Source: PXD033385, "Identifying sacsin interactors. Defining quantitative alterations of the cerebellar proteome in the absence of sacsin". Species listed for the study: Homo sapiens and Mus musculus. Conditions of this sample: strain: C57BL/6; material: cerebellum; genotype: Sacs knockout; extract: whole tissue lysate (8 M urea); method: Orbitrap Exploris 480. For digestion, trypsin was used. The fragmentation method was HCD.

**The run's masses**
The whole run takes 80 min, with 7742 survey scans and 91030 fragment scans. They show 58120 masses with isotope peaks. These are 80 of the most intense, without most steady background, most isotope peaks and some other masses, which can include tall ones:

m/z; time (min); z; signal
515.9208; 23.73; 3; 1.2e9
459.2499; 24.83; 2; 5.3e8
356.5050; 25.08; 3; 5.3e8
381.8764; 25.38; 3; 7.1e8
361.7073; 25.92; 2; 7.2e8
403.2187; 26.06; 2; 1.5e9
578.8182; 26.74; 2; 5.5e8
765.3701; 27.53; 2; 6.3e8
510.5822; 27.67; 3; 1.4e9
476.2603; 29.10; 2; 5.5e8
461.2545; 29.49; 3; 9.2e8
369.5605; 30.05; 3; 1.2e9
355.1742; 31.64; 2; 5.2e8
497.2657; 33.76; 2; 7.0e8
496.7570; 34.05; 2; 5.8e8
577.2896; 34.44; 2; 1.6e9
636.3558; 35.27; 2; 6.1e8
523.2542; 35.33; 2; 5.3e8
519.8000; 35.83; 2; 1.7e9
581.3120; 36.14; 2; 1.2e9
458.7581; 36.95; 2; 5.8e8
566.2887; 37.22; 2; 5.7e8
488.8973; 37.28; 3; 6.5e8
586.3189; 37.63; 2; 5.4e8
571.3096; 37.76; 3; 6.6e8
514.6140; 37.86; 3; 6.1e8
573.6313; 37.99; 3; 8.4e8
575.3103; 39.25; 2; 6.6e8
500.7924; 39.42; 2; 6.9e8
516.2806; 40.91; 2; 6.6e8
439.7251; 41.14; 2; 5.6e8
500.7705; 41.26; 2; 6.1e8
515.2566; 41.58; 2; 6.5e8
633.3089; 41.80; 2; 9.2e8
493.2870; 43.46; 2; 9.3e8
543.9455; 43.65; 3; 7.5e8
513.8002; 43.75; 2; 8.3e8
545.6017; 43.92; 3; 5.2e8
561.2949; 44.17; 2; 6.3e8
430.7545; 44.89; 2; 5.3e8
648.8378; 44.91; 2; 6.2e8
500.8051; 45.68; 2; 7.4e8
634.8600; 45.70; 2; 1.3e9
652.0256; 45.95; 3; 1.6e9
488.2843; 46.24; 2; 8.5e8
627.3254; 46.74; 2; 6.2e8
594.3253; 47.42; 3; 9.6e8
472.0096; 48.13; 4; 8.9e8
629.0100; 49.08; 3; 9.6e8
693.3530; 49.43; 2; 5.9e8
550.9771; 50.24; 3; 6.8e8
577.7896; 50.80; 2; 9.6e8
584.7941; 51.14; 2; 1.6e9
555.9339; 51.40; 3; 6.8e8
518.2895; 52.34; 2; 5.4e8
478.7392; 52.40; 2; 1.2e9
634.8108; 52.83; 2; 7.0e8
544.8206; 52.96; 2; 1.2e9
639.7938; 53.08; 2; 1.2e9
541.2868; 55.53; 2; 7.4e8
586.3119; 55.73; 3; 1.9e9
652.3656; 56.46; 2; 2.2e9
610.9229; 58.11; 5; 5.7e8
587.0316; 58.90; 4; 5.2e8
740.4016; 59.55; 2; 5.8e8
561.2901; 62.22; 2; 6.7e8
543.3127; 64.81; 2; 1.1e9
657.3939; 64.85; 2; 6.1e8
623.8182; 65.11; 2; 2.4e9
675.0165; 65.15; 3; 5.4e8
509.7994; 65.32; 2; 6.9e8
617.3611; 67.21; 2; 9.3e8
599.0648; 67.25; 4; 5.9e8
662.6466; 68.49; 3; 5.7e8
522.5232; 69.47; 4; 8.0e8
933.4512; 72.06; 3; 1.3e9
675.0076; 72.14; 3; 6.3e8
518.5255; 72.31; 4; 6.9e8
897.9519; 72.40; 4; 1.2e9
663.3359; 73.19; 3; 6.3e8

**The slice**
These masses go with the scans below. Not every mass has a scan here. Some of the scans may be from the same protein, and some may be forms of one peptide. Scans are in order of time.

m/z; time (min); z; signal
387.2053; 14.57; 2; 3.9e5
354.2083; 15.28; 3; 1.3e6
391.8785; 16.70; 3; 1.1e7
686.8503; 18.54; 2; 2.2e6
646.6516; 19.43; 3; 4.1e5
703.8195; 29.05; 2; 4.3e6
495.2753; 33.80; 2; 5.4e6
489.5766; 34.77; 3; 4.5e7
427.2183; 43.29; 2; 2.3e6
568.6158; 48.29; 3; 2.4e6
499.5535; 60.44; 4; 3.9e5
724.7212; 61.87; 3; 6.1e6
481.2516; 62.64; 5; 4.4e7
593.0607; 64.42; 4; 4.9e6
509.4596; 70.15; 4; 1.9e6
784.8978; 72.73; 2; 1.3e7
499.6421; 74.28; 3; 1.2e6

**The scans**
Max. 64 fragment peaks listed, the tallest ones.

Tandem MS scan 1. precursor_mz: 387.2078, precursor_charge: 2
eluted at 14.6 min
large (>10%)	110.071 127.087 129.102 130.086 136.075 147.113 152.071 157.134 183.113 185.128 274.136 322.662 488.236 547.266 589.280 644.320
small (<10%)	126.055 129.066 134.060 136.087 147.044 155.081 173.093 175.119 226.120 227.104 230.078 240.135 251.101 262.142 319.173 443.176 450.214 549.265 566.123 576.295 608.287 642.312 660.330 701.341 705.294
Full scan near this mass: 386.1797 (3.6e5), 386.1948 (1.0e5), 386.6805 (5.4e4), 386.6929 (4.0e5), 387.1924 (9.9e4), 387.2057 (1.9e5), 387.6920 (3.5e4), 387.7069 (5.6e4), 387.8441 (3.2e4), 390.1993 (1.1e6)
Ranked matches:
1. LATPEDK (high, 85%)
Source protein: Septin-5 (Septin5, Q9Z2Q6) (or a close relative)
Labelled peaks: {"147.11": "y1", "488.24": "y4", "129.10": "y1-H2O", "130.09": "y1-NH3", "185.13": "b2", "157.13": "a2", "589.28": "y5", "642.31": "y6-H2O", "660.33": "y6", "262.14": "y2", "443.18": "internal TPED"}

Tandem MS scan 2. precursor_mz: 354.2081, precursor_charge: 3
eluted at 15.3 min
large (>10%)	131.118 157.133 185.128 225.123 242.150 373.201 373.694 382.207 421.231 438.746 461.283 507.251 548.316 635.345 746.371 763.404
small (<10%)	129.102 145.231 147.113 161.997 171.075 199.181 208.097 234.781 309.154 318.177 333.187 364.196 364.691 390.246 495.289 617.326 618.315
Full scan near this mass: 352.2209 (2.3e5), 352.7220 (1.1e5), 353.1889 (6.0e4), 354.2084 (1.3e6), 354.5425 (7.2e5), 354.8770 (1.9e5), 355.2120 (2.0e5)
Ranked matches:
1. ALLQSSASRK (very high, 99%)
Source protein: Proliferation-associated protein 2G4 (Pa2g4, P50580)
Labelled peaks: {"635.35": "y6", "157.13": "a2", "373.69": "y7-NH3^2", "373.20": "y7-H2O^2", "242.15": "internal LQ", "185.13": "b2", "438.75": "y8^2", "548.32": "y5", "763.40": "y7", "746.37": "y7-NH3", "461.28": "y4", "382.21": "y7^2", "390.25": "y3", "495.29": "y9^2", "129.10": "y1-H2O", "618.32": "y6-NH3", "318.18": "y6^2", "147.11": "y1"}

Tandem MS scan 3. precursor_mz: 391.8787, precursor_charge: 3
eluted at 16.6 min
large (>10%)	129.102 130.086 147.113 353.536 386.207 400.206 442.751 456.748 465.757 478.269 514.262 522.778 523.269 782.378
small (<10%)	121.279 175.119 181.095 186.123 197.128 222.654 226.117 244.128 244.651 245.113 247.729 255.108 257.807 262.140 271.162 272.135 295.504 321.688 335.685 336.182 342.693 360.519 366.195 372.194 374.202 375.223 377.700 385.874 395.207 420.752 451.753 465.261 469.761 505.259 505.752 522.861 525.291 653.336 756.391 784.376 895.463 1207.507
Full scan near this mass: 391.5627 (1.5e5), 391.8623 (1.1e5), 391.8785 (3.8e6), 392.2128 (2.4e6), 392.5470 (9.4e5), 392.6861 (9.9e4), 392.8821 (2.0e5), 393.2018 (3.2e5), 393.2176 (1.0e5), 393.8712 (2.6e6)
Ranked matches:
1. DRIREEIDK (very high, 99%)
Source protein: Septin-5 (Septin5, Q9Z2Q6)
Labelled peaks: {"514.26": "b8^2", "400.21": "b6^2", "130.09": "y1-NH3", "129.10": "y1-H2O", "456.75": "b7^2", "147.11": "y1", "386.21": "precursor-NH3^3", "353.54": "y8^3", "782.38": "b6-NH3", "385.87": "precursor-H2O^3", "335.69": "b5^2", "255.11": "b2-NH3", "262.14": "y2", "271.16": "b4^2", "653.34": "b5-NH3", "505.26": "b8-H2O^2", "272.14": "b2", "451.75": "y7^2", "505.75": "b8-NH3^2", "375.22": "y3", "245.11": "y2-NH3", "395.21": "y6^2", "895.46": "b7-NH3", "244.13": "y2-H2O"}

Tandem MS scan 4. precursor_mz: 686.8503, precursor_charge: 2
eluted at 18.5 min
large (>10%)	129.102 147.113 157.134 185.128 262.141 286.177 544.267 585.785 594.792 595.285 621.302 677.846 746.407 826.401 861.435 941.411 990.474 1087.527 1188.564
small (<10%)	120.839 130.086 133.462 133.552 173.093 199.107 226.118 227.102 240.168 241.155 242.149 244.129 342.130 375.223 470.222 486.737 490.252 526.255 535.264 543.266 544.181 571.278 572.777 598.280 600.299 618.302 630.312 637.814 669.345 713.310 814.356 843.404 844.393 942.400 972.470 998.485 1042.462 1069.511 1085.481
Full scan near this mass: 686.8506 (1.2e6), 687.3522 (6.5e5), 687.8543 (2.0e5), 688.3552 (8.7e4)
Against scan 1, the neutral mass is about 599.28 Da heavier. The peaks in common include that scan's b2, y1 and y2. Moved by the same mass: that scan's y4 to 1087.53 (y9 here), y5 to 1188.56 (y10 here).
Ranked matches:
1. LATPEDKQDIDK (very high, 99%)
Source protein: Septin-5 (Septin5, Q9Z2Q6)
Labelled peaks: {"544.27": "y9^2", "1087.53": "y9", "185.13": "b2", "594.79": "y10^2", "677.85": "precursor-H2O^2", "585.79": "y10-H2O^2", "157.13": "a2", "262.14": "y2", "147.11": "y1", "286.18": "b3", "1188.56": "y10", "861.44": "y7", "129.10": "y1-H2O", "990.47": "y8", "621.30": "y11-H2O^2", "746.41": "y6", "630.31": "y11^2", "375.22": "y3", "130.09": "y1-NH3", "535.26": "y9-H2O^2", "998.49": "b9", "618.30": "y5", "713.31": "internal PEDKQD", "1069.51": "y9-H2O", "199.11": "internal TP", "342.13": "internal PED", "173.09": "internal AT", "227.10": "internal PE", "244.13": "y2-H2O", "490.25": "y4", "972.47": "y8-H2O", "486.74": "y8-H2O^2", "600.30": "y5-H2O", "470.22": "internal PEDK", "598.28": "internal PEDKQ"}

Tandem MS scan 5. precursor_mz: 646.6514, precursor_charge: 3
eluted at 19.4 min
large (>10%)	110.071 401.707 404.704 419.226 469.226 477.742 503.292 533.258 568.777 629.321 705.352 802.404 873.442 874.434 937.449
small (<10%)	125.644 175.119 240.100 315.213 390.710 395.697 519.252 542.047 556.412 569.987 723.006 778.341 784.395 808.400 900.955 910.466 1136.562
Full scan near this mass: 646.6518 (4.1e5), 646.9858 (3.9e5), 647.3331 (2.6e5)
Ranked matches:
1. HLRDQSAEQAPSDLSQR (very high, 99%)
Source protein: Deubiquitinating protein VCPIP1 (Vcpip1, Q8CDG3)
Labelled peaks: {"802.40": "y7", "533.26": "b9^2", "568.78": "b10^2", "469.23": "b8^2", "401.71": "y7^2", "937.45": "b8", "873.44": "y8", "503.29": "y4", "110.07": "H immonium", "705.35": "y6", "404.70": "b7^2", "1136.56": "b10", "175.12": "y1", "900.96": "y16^2", "808.40": "b7", "784.40": "y7-H2O", "395.70": "b7-H2O^2"}

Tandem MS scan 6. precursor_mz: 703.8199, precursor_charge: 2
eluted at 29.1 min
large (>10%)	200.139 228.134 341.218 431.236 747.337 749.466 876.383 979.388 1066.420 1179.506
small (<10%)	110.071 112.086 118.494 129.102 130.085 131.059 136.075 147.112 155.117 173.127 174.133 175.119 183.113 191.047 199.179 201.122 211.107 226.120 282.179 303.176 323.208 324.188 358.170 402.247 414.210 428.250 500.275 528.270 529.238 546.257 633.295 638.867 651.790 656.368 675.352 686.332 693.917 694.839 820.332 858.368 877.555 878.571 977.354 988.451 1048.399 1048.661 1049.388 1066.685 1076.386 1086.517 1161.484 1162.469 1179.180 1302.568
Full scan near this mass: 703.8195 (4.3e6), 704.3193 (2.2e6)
Ranked matches:
1. NLLSCENSDQGAR (very high, 99%)
Source protein: Glutamate decarboxylase 1 (Gad1, P48318)
Labelled peaks: {"1066.42": "y10", "200.14": "a2", "1179.51": "y11", "228.13": "b2", "979.39": "y9", "341.22": "b3", "747.34": "y7", "431.24": "y4", "876.38": "y8", "175.12": "y1", "633.30": "y6", "183.11": "internal LS-H2O", "201.12": "internal LS", "1161.48": "b11", "1162.47": "y11-NH3", "1049.39": "y10-NH3", "546.26": "y5", "324.19": "b3-NH3", "323.21": "b3-H2O", "303.18": "y3", "529.24": "y5-NH3", "428.25": "b4", "858.37": "y8-H2O", "414.21": "y4-NH3", "173.13": "internal LS-CO", "211.11": "b2-NH3", "112.09": "R-NH3 immonium", "191.05": "internal SC"}

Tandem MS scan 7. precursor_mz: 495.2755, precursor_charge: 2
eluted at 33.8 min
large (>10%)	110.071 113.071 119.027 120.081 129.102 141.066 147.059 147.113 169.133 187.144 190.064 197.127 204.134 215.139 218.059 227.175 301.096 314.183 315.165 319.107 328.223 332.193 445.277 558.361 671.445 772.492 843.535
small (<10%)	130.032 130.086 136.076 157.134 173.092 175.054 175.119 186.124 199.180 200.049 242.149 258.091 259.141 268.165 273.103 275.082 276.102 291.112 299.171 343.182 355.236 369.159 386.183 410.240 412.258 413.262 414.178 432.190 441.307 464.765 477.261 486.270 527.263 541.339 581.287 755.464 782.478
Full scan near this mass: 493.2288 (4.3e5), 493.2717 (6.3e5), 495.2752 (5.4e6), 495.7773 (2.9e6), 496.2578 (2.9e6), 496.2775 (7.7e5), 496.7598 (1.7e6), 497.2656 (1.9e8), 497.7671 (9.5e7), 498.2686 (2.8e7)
Ranked matches:
1. GC(+57.02)TLLIANK (moderate, 70%)
2. GTC(+57.02)LLIANK (very low, 5%)
Labelled peaks for the leading candidate: {"558.36": "y5", "772.49": "y7", "218.06": "b2", "445.28": "y4", "671.45": "y6", "332.19": "y3", "190.06": "a2", "187.14": "internal TL-CO", "319.11": "b3", "301.10": "b3-H2O", "315.17": "y3-NH3", "129.10": "y1-H2O", "215.14": "internal TL", "328.22": "internal TLL", "147.11": "y1", "314.18": "y3-H2O", "197.13": "internal TL-H2O", "227.18": "internal LL", "130.09": "y1-NH3", "414.18": "b4-H2O", "441.31": "internal TLLI", "199.18": "internal LL-CO", "486.27": "precursor-H2O^2", "527.26": "b5-H2O", "291.11": "a3", "432.19": "b4", "755.46": "y7-NH3", "200.05": "b2-H2O", "299.17": "internal IAN", "412.26": "internal LIAN", "541.34": "y5-NH3"}

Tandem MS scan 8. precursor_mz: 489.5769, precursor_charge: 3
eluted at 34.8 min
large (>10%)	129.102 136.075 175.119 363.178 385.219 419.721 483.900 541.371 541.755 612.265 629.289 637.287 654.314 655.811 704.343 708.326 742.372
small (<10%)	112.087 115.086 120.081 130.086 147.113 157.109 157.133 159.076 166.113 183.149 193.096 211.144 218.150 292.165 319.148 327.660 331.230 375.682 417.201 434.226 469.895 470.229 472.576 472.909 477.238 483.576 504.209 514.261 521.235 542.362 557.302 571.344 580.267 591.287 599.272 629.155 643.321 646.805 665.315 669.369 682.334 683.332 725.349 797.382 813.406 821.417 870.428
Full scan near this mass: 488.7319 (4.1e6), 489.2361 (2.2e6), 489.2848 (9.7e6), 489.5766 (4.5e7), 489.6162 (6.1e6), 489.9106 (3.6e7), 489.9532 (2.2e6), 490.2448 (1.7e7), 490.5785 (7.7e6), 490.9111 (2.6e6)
Ranked matches:
1. QATRGDGLAFQM(+15.99)R (low, 40%)
Source protein: ADP-ribosylation factor-like protein 6-interacting protein 4 (Arl6ip4, Q9JM93), if the peptide is right
Labelled peaks: {"629.29": "b6", "419.72": "y7^2", "483.90": "precursor-NH3^3", "175.12": "y1", "612.27": "b6-NH3", "112.09": "R-NH3 immonium", "477.24": "y8^2", "646.81": "b12^2", "870.43": "b9", "483.58": "precursor-H2O^3", "120.08": "F immonium", "157.11": "y1-H2O"}

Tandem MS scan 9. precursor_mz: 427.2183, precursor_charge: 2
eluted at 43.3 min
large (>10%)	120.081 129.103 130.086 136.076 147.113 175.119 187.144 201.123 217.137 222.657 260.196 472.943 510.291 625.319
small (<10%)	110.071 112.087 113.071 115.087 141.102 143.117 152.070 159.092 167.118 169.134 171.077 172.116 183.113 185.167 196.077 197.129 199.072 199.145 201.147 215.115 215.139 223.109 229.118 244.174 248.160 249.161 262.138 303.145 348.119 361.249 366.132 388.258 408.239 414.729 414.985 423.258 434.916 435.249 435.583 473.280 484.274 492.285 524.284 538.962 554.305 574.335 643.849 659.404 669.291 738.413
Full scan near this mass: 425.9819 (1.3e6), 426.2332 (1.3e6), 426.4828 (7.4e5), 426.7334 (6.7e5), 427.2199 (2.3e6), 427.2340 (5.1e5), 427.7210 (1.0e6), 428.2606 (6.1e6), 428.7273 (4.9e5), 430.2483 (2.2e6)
Ranked matches:
1. DLDSYLK (very high, 99%)
Source protein: CCR4-NOT transcription complex subunit 1 (Cnot1, Q6ZQ08)
Labelled peaks: {"201.12": "a2", "625.32": "y5", "136.08": "Y immonium", "147.11": "y1", "129.10": "y1-H2O", "130.09": "y1-NH3", "260.20": "y2", "510.29": "y4", "348.12": "internal DSY-H2O", "492.29": "y4-H2O", "366.13": "internal DSY", "229.12": "b2", "738.41": "y6", "423.26": "y3"}

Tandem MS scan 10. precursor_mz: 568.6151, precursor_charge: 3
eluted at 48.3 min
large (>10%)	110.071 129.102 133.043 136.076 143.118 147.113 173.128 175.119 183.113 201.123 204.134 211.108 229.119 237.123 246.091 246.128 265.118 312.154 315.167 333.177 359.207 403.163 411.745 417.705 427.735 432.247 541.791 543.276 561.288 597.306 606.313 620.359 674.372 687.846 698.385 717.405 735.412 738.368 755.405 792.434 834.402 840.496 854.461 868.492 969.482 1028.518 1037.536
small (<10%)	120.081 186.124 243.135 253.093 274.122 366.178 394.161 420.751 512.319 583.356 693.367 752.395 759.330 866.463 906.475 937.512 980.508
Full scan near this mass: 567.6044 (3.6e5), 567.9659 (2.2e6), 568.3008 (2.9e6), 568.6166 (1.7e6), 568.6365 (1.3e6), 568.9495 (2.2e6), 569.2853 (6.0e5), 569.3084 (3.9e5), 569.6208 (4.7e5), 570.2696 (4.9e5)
Ranked matches:
1. EVTYELDHPGFQIR (very high, 99%)
Source protein: CCR4-NOT transcription complex subunit 1 (Cnot1, Q6ZQ08)
Labelled peaks: {"717.41": "y6", "201.12": "a2", "738.37": "y12^2", "136.08": "Y immonium", "606.31": "y10^2", "687.85": "y11^2", "110.07": "H immonium", "597.31": "y10-H2O^2", "854.46": "y7", "541.79": "y9^2", "359.21": "y6^2", "427.74": "y7^2", "229.12": "b2", "620.36": "y5", "312.15": "b3-H2O", "175.12": "y1", "211.11": "b2-H2O", "394.16": "internal TYE", "120.08": "F immonium", "366.18": "internal LDH"}

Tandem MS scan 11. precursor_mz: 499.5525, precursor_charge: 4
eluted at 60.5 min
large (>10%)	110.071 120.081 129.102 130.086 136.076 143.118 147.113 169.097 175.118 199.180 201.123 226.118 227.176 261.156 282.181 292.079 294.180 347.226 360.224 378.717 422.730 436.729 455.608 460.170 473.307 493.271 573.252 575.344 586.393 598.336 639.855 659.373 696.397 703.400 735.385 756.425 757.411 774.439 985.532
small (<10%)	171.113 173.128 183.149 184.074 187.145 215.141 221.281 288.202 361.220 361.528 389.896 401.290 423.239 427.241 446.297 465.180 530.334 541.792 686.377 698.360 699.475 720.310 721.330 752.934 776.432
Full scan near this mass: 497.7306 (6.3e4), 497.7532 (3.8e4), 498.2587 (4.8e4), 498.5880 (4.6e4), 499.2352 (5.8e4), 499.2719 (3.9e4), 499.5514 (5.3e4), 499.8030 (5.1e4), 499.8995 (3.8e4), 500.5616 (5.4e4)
Ranked matches:
1. RDNHLVHLPLTLILVNK (very high, 99%)
Source protein: Rho GTPase-activating protein 35 (Arhgap35, Q91YM2)
Labelled peaks: {"493.27": "b8^2", "436.73": "b7^2", "129.10": "y1-H2O", "639.86": "b11-H2O^2", "110.07": "H immonium", "261.16": "y2", "147.11": "y1", "735.39": "b6", "586.39": "y5", "985.53": "b8", "473.31": "y4", "598.34": "b10^2", "696.40": "b12-H2O^2", "130.09": "y1-NH3", "360.22": "y3", "699.48": "y6", "752.93": "b13-H2O^2", "361.53": "b9^3", "541.79": "b9^2"}

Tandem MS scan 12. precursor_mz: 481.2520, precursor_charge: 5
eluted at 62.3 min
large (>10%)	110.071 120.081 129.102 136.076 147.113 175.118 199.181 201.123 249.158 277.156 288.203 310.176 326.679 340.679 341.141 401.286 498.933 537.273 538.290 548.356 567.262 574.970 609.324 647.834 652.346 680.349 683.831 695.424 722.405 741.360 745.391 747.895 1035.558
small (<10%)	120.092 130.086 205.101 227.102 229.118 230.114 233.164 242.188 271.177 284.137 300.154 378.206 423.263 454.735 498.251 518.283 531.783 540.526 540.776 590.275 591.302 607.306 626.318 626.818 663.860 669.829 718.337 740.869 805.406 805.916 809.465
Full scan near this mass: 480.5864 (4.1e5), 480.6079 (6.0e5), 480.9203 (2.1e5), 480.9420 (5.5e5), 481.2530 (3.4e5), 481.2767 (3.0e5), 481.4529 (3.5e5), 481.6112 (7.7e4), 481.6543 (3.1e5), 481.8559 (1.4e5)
Ranked matches: unidentified
Some peaks fit a peptide that may have been co-isolated: IKYPENFFLLR [z=3] - y1 175.12, b2 242.19, y2 288.20, y3 401.29, y4 548.36, y5 695.42, b6 745.39, y6 809.47, y8 1035.56

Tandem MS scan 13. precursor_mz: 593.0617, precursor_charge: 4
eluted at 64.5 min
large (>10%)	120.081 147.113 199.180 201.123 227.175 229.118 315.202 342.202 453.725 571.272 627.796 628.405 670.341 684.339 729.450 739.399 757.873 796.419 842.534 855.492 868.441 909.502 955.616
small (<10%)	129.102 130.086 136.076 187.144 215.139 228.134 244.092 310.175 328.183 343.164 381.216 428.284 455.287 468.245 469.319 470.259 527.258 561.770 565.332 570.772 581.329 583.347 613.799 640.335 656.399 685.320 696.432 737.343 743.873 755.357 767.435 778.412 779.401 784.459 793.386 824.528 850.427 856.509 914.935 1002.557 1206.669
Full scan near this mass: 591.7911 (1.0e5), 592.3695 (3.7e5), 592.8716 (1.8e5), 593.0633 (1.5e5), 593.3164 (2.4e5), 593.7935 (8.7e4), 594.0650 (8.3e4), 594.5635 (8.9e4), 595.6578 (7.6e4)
Ranked matches:
1. FRRTETDFSNLFAQDLLPAK (very high, 99%)
Source protein: Glutamate decarboxylase 1 (Gad1, P48318)
Labelled peaks: {"201.12": "y2-NH3", "627.80": "b10^2", "120.08": "F immonium", "684.34": "b11^2", "315.20": "y3", "757.87": "b12^2", "147.11": "y1", "855.49": "y8", "453.73": "b7^2", "656.40": "y6", "129.10": "y1-H2O", "784.46": "y7", "914.94": "b15^2", "793.39": "b13^2", "767.44": "y7-NH3", "570.77": "b9^2", "130.09": "y1-NH3", "561.77": "b9-H2O^2", "527.26": "b8^2", "1002.56": "y9", "428.28": "y4", "470.26": "internal QDLL"}
Probable second peptide in the scan: DLIITPATVLK [z=2] - b2 229.12, b3 342.20, b4 455.29, y6 628.41, y7 729.45, y8 842.53, y9 955.62

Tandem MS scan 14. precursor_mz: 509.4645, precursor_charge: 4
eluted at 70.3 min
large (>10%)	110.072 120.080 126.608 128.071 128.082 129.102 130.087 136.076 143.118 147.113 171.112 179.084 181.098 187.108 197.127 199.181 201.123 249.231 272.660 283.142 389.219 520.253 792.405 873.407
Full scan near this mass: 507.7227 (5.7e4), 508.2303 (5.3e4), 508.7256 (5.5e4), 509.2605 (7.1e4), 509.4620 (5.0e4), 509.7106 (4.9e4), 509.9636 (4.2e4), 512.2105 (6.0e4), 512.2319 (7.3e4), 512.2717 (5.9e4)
Ranked matches: unidentified

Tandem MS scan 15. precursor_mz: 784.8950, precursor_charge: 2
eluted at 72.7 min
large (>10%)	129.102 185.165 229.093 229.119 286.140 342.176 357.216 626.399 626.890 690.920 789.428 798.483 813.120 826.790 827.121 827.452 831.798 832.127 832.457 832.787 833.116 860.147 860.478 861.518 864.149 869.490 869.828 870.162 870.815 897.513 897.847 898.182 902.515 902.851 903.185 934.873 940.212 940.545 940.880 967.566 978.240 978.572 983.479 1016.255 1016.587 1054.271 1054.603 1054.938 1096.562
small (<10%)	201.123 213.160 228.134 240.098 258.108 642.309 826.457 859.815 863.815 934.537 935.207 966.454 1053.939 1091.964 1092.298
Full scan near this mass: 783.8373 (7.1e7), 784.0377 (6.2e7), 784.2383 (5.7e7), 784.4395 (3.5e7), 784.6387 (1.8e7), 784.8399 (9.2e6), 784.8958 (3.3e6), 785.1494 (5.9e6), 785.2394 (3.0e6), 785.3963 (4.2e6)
Ranked matches: none found
Some peaks fit a peptide that may have been co-isolated: IDGVEQLNNILVIGMTNRPDLIDEALLRPGRLEVK [z=5] - b2 229.12, b3 286.14, b6 642.31, y7 798.48, b9 983.48, b10 1096.56

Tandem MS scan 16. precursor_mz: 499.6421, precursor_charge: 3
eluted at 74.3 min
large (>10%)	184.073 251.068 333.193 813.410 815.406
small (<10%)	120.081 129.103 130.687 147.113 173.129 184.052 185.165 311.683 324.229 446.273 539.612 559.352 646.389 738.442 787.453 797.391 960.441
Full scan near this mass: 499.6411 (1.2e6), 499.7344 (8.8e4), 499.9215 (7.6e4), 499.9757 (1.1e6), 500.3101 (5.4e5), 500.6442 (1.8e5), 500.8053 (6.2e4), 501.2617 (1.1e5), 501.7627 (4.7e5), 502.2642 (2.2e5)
Ranked matches:
1. VPLLLSDLSLLWK (very high, 99%)
Source protein: Trafficking protein particle complex 8 (Trappc8, A0A286YCX6)
Labelled peaks: {"333.19": "y2", "646.39": "y5", "738.44": "b7", "129.10": "y1-H2O", "446.27": "y3", "147.11": "y1", "559.35": "y4"}

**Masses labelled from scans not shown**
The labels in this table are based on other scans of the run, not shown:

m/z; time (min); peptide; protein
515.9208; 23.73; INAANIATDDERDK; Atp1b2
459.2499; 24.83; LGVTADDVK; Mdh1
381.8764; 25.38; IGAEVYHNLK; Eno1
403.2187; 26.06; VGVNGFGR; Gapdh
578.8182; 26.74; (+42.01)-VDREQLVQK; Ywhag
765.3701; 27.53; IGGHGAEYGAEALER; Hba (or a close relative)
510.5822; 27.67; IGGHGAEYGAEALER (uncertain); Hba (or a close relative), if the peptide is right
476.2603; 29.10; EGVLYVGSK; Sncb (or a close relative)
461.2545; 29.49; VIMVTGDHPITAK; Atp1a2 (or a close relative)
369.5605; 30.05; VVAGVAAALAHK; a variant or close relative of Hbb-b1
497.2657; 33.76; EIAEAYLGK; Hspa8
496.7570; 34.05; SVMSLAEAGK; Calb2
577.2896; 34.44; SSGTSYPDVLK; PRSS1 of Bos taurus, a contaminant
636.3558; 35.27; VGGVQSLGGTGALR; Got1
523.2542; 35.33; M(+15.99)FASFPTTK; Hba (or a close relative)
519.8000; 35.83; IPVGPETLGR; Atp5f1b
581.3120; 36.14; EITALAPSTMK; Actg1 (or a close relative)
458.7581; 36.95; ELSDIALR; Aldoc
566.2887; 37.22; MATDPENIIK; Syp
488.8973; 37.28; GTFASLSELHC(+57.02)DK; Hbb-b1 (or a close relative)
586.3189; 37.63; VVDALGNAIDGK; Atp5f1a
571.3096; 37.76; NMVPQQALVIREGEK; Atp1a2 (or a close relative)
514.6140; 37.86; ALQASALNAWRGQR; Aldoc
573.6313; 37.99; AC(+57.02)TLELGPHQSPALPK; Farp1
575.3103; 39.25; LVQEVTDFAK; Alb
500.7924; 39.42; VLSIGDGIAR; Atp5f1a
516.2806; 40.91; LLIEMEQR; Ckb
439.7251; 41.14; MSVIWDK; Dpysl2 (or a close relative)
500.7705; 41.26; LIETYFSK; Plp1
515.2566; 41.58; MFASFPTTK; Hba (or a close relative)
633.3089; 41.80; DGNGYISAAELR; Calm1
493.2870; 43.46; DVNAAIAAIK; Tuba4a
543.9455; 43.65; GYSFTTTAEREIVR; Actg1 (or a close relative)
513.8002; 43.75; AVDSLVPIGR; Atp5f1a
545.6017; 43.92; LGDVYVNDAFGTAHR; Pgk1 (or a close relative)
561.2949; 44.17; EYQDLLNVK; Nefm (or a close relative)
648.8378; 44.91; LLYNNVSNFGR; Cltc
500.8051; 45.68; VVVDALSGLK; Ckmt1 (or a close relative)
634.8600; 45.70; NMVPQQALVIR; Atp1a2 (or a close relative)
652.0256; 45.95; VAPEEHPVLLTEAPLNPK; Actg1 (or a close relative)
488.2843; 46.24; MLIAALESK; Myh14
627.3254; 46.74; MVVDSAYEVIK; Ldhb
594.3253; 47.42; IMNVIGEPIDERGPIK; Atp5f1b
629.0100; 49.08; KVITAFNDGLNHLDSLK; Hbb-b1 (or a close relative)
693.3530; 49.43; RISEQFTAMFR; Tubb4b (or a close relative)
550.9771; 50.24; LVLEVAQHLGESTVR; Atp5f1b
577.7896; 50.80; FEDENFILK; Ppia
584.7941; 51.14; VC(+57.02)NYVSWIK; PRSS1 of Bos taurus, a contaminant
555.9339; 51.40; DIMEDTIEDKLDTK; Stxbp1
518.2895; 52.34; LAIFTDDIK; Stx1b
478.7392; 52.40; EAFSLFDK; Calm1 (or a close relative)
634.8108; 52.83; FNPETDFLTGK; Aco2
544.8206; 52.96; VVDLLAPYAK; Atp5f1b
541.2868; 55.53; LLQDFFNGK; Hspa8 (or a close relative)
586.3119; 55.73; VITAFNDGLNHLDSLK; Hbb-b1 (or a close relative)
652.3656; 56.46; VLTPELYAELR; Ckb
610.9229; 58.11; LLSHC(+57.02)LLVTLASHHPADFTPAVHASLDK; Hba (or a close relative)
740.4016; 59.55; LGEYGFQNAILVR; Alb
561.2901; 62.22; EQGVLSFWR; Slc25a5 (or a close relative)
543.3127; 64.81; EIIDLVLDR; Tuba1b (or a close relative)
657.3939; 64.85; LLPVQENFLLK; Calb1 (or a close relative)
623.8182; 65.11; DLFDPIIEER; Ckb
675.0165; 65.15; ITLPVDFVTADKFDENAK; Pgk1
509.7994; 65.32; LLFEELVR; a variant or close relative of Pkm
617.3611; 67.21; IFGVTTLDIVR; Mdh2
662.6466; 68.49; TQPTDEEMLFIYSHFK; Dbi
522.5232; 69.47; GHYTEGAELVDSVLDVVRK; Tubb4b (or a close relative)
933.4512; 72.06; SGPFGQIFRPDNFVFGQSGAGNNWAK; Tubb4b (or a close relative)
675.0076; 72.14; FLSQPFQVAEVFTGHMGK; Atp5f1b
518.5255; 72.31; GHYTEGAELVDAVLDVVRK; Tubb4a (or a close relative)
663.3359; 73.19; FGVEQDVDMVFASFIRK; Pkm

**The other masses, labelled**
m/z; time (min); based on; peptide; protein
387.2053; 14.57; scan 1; LATPEDK; Septin5 (or a close relative)
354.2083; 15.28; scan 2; ALLQSSASRK; Pa2g4
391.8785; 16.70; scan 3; DRIREEIDK; Septin5
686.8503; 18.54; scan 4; LATPEDKQDIDK; Septin5
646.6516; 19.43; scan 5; HLRDQSAEQAPSDLSQR; Vcpip1
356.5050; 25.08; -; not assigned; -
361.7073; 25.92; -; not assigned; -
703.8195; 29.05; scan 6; NLLSCENSDQGAR; Gad1
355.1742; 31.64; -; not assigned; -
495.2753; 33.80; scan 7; GC(+57.02)TLLIANK (uncertain); -
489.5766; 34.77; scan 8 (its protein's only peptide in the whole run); QATRGDGLAFQM(+15.99)R (only a guess); Arl6ip4, if the peptide is right (rests on one peptide)
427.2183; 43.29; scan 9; DLDSYLK; Cnot1
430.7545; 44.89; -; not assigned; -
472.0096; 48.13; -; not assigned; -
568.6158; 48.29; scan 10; EVTYELDHPGFQIR; Cnot1
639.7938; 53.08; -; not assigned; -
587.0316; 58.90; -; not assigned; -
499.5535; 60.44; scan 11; RDNHLVHLPLTLILVNK; Arhgap35
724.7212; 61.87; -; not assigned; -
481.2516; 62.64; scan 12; not assigned; -
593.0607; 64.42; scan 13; FRRTETDFSNLFAQDLLPAK; Gad1
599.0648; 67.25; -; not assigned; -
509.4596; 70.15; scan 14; not assigned; -
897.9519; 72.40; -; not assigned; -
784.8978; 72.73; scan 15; not assigned; -
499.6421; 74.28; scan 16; VPLLLSDLSLLWK; Trappc8

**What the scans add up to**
- Scans 1, 3 and 4: 3 peptides of Septin-5 (Septin5, Q9Z2Q6). These scans cover residues 11-22 and 204-212 of its 369 residues. 1 of the peptides could also come from a close relative.
- Scans 6 and 13: 2 peptides of Glutamate decarboxylase 1 (Gad1, P48318). These scans cover residues 74-106 of its 593 residues.
- Scans 9 and 10: 2 peptides of CCR4-NOT transcription complex subunit 1 (Cnot1, Q6ZQ08). These scans cover residues 356-369 and 2178-2184 of its 2375 residues.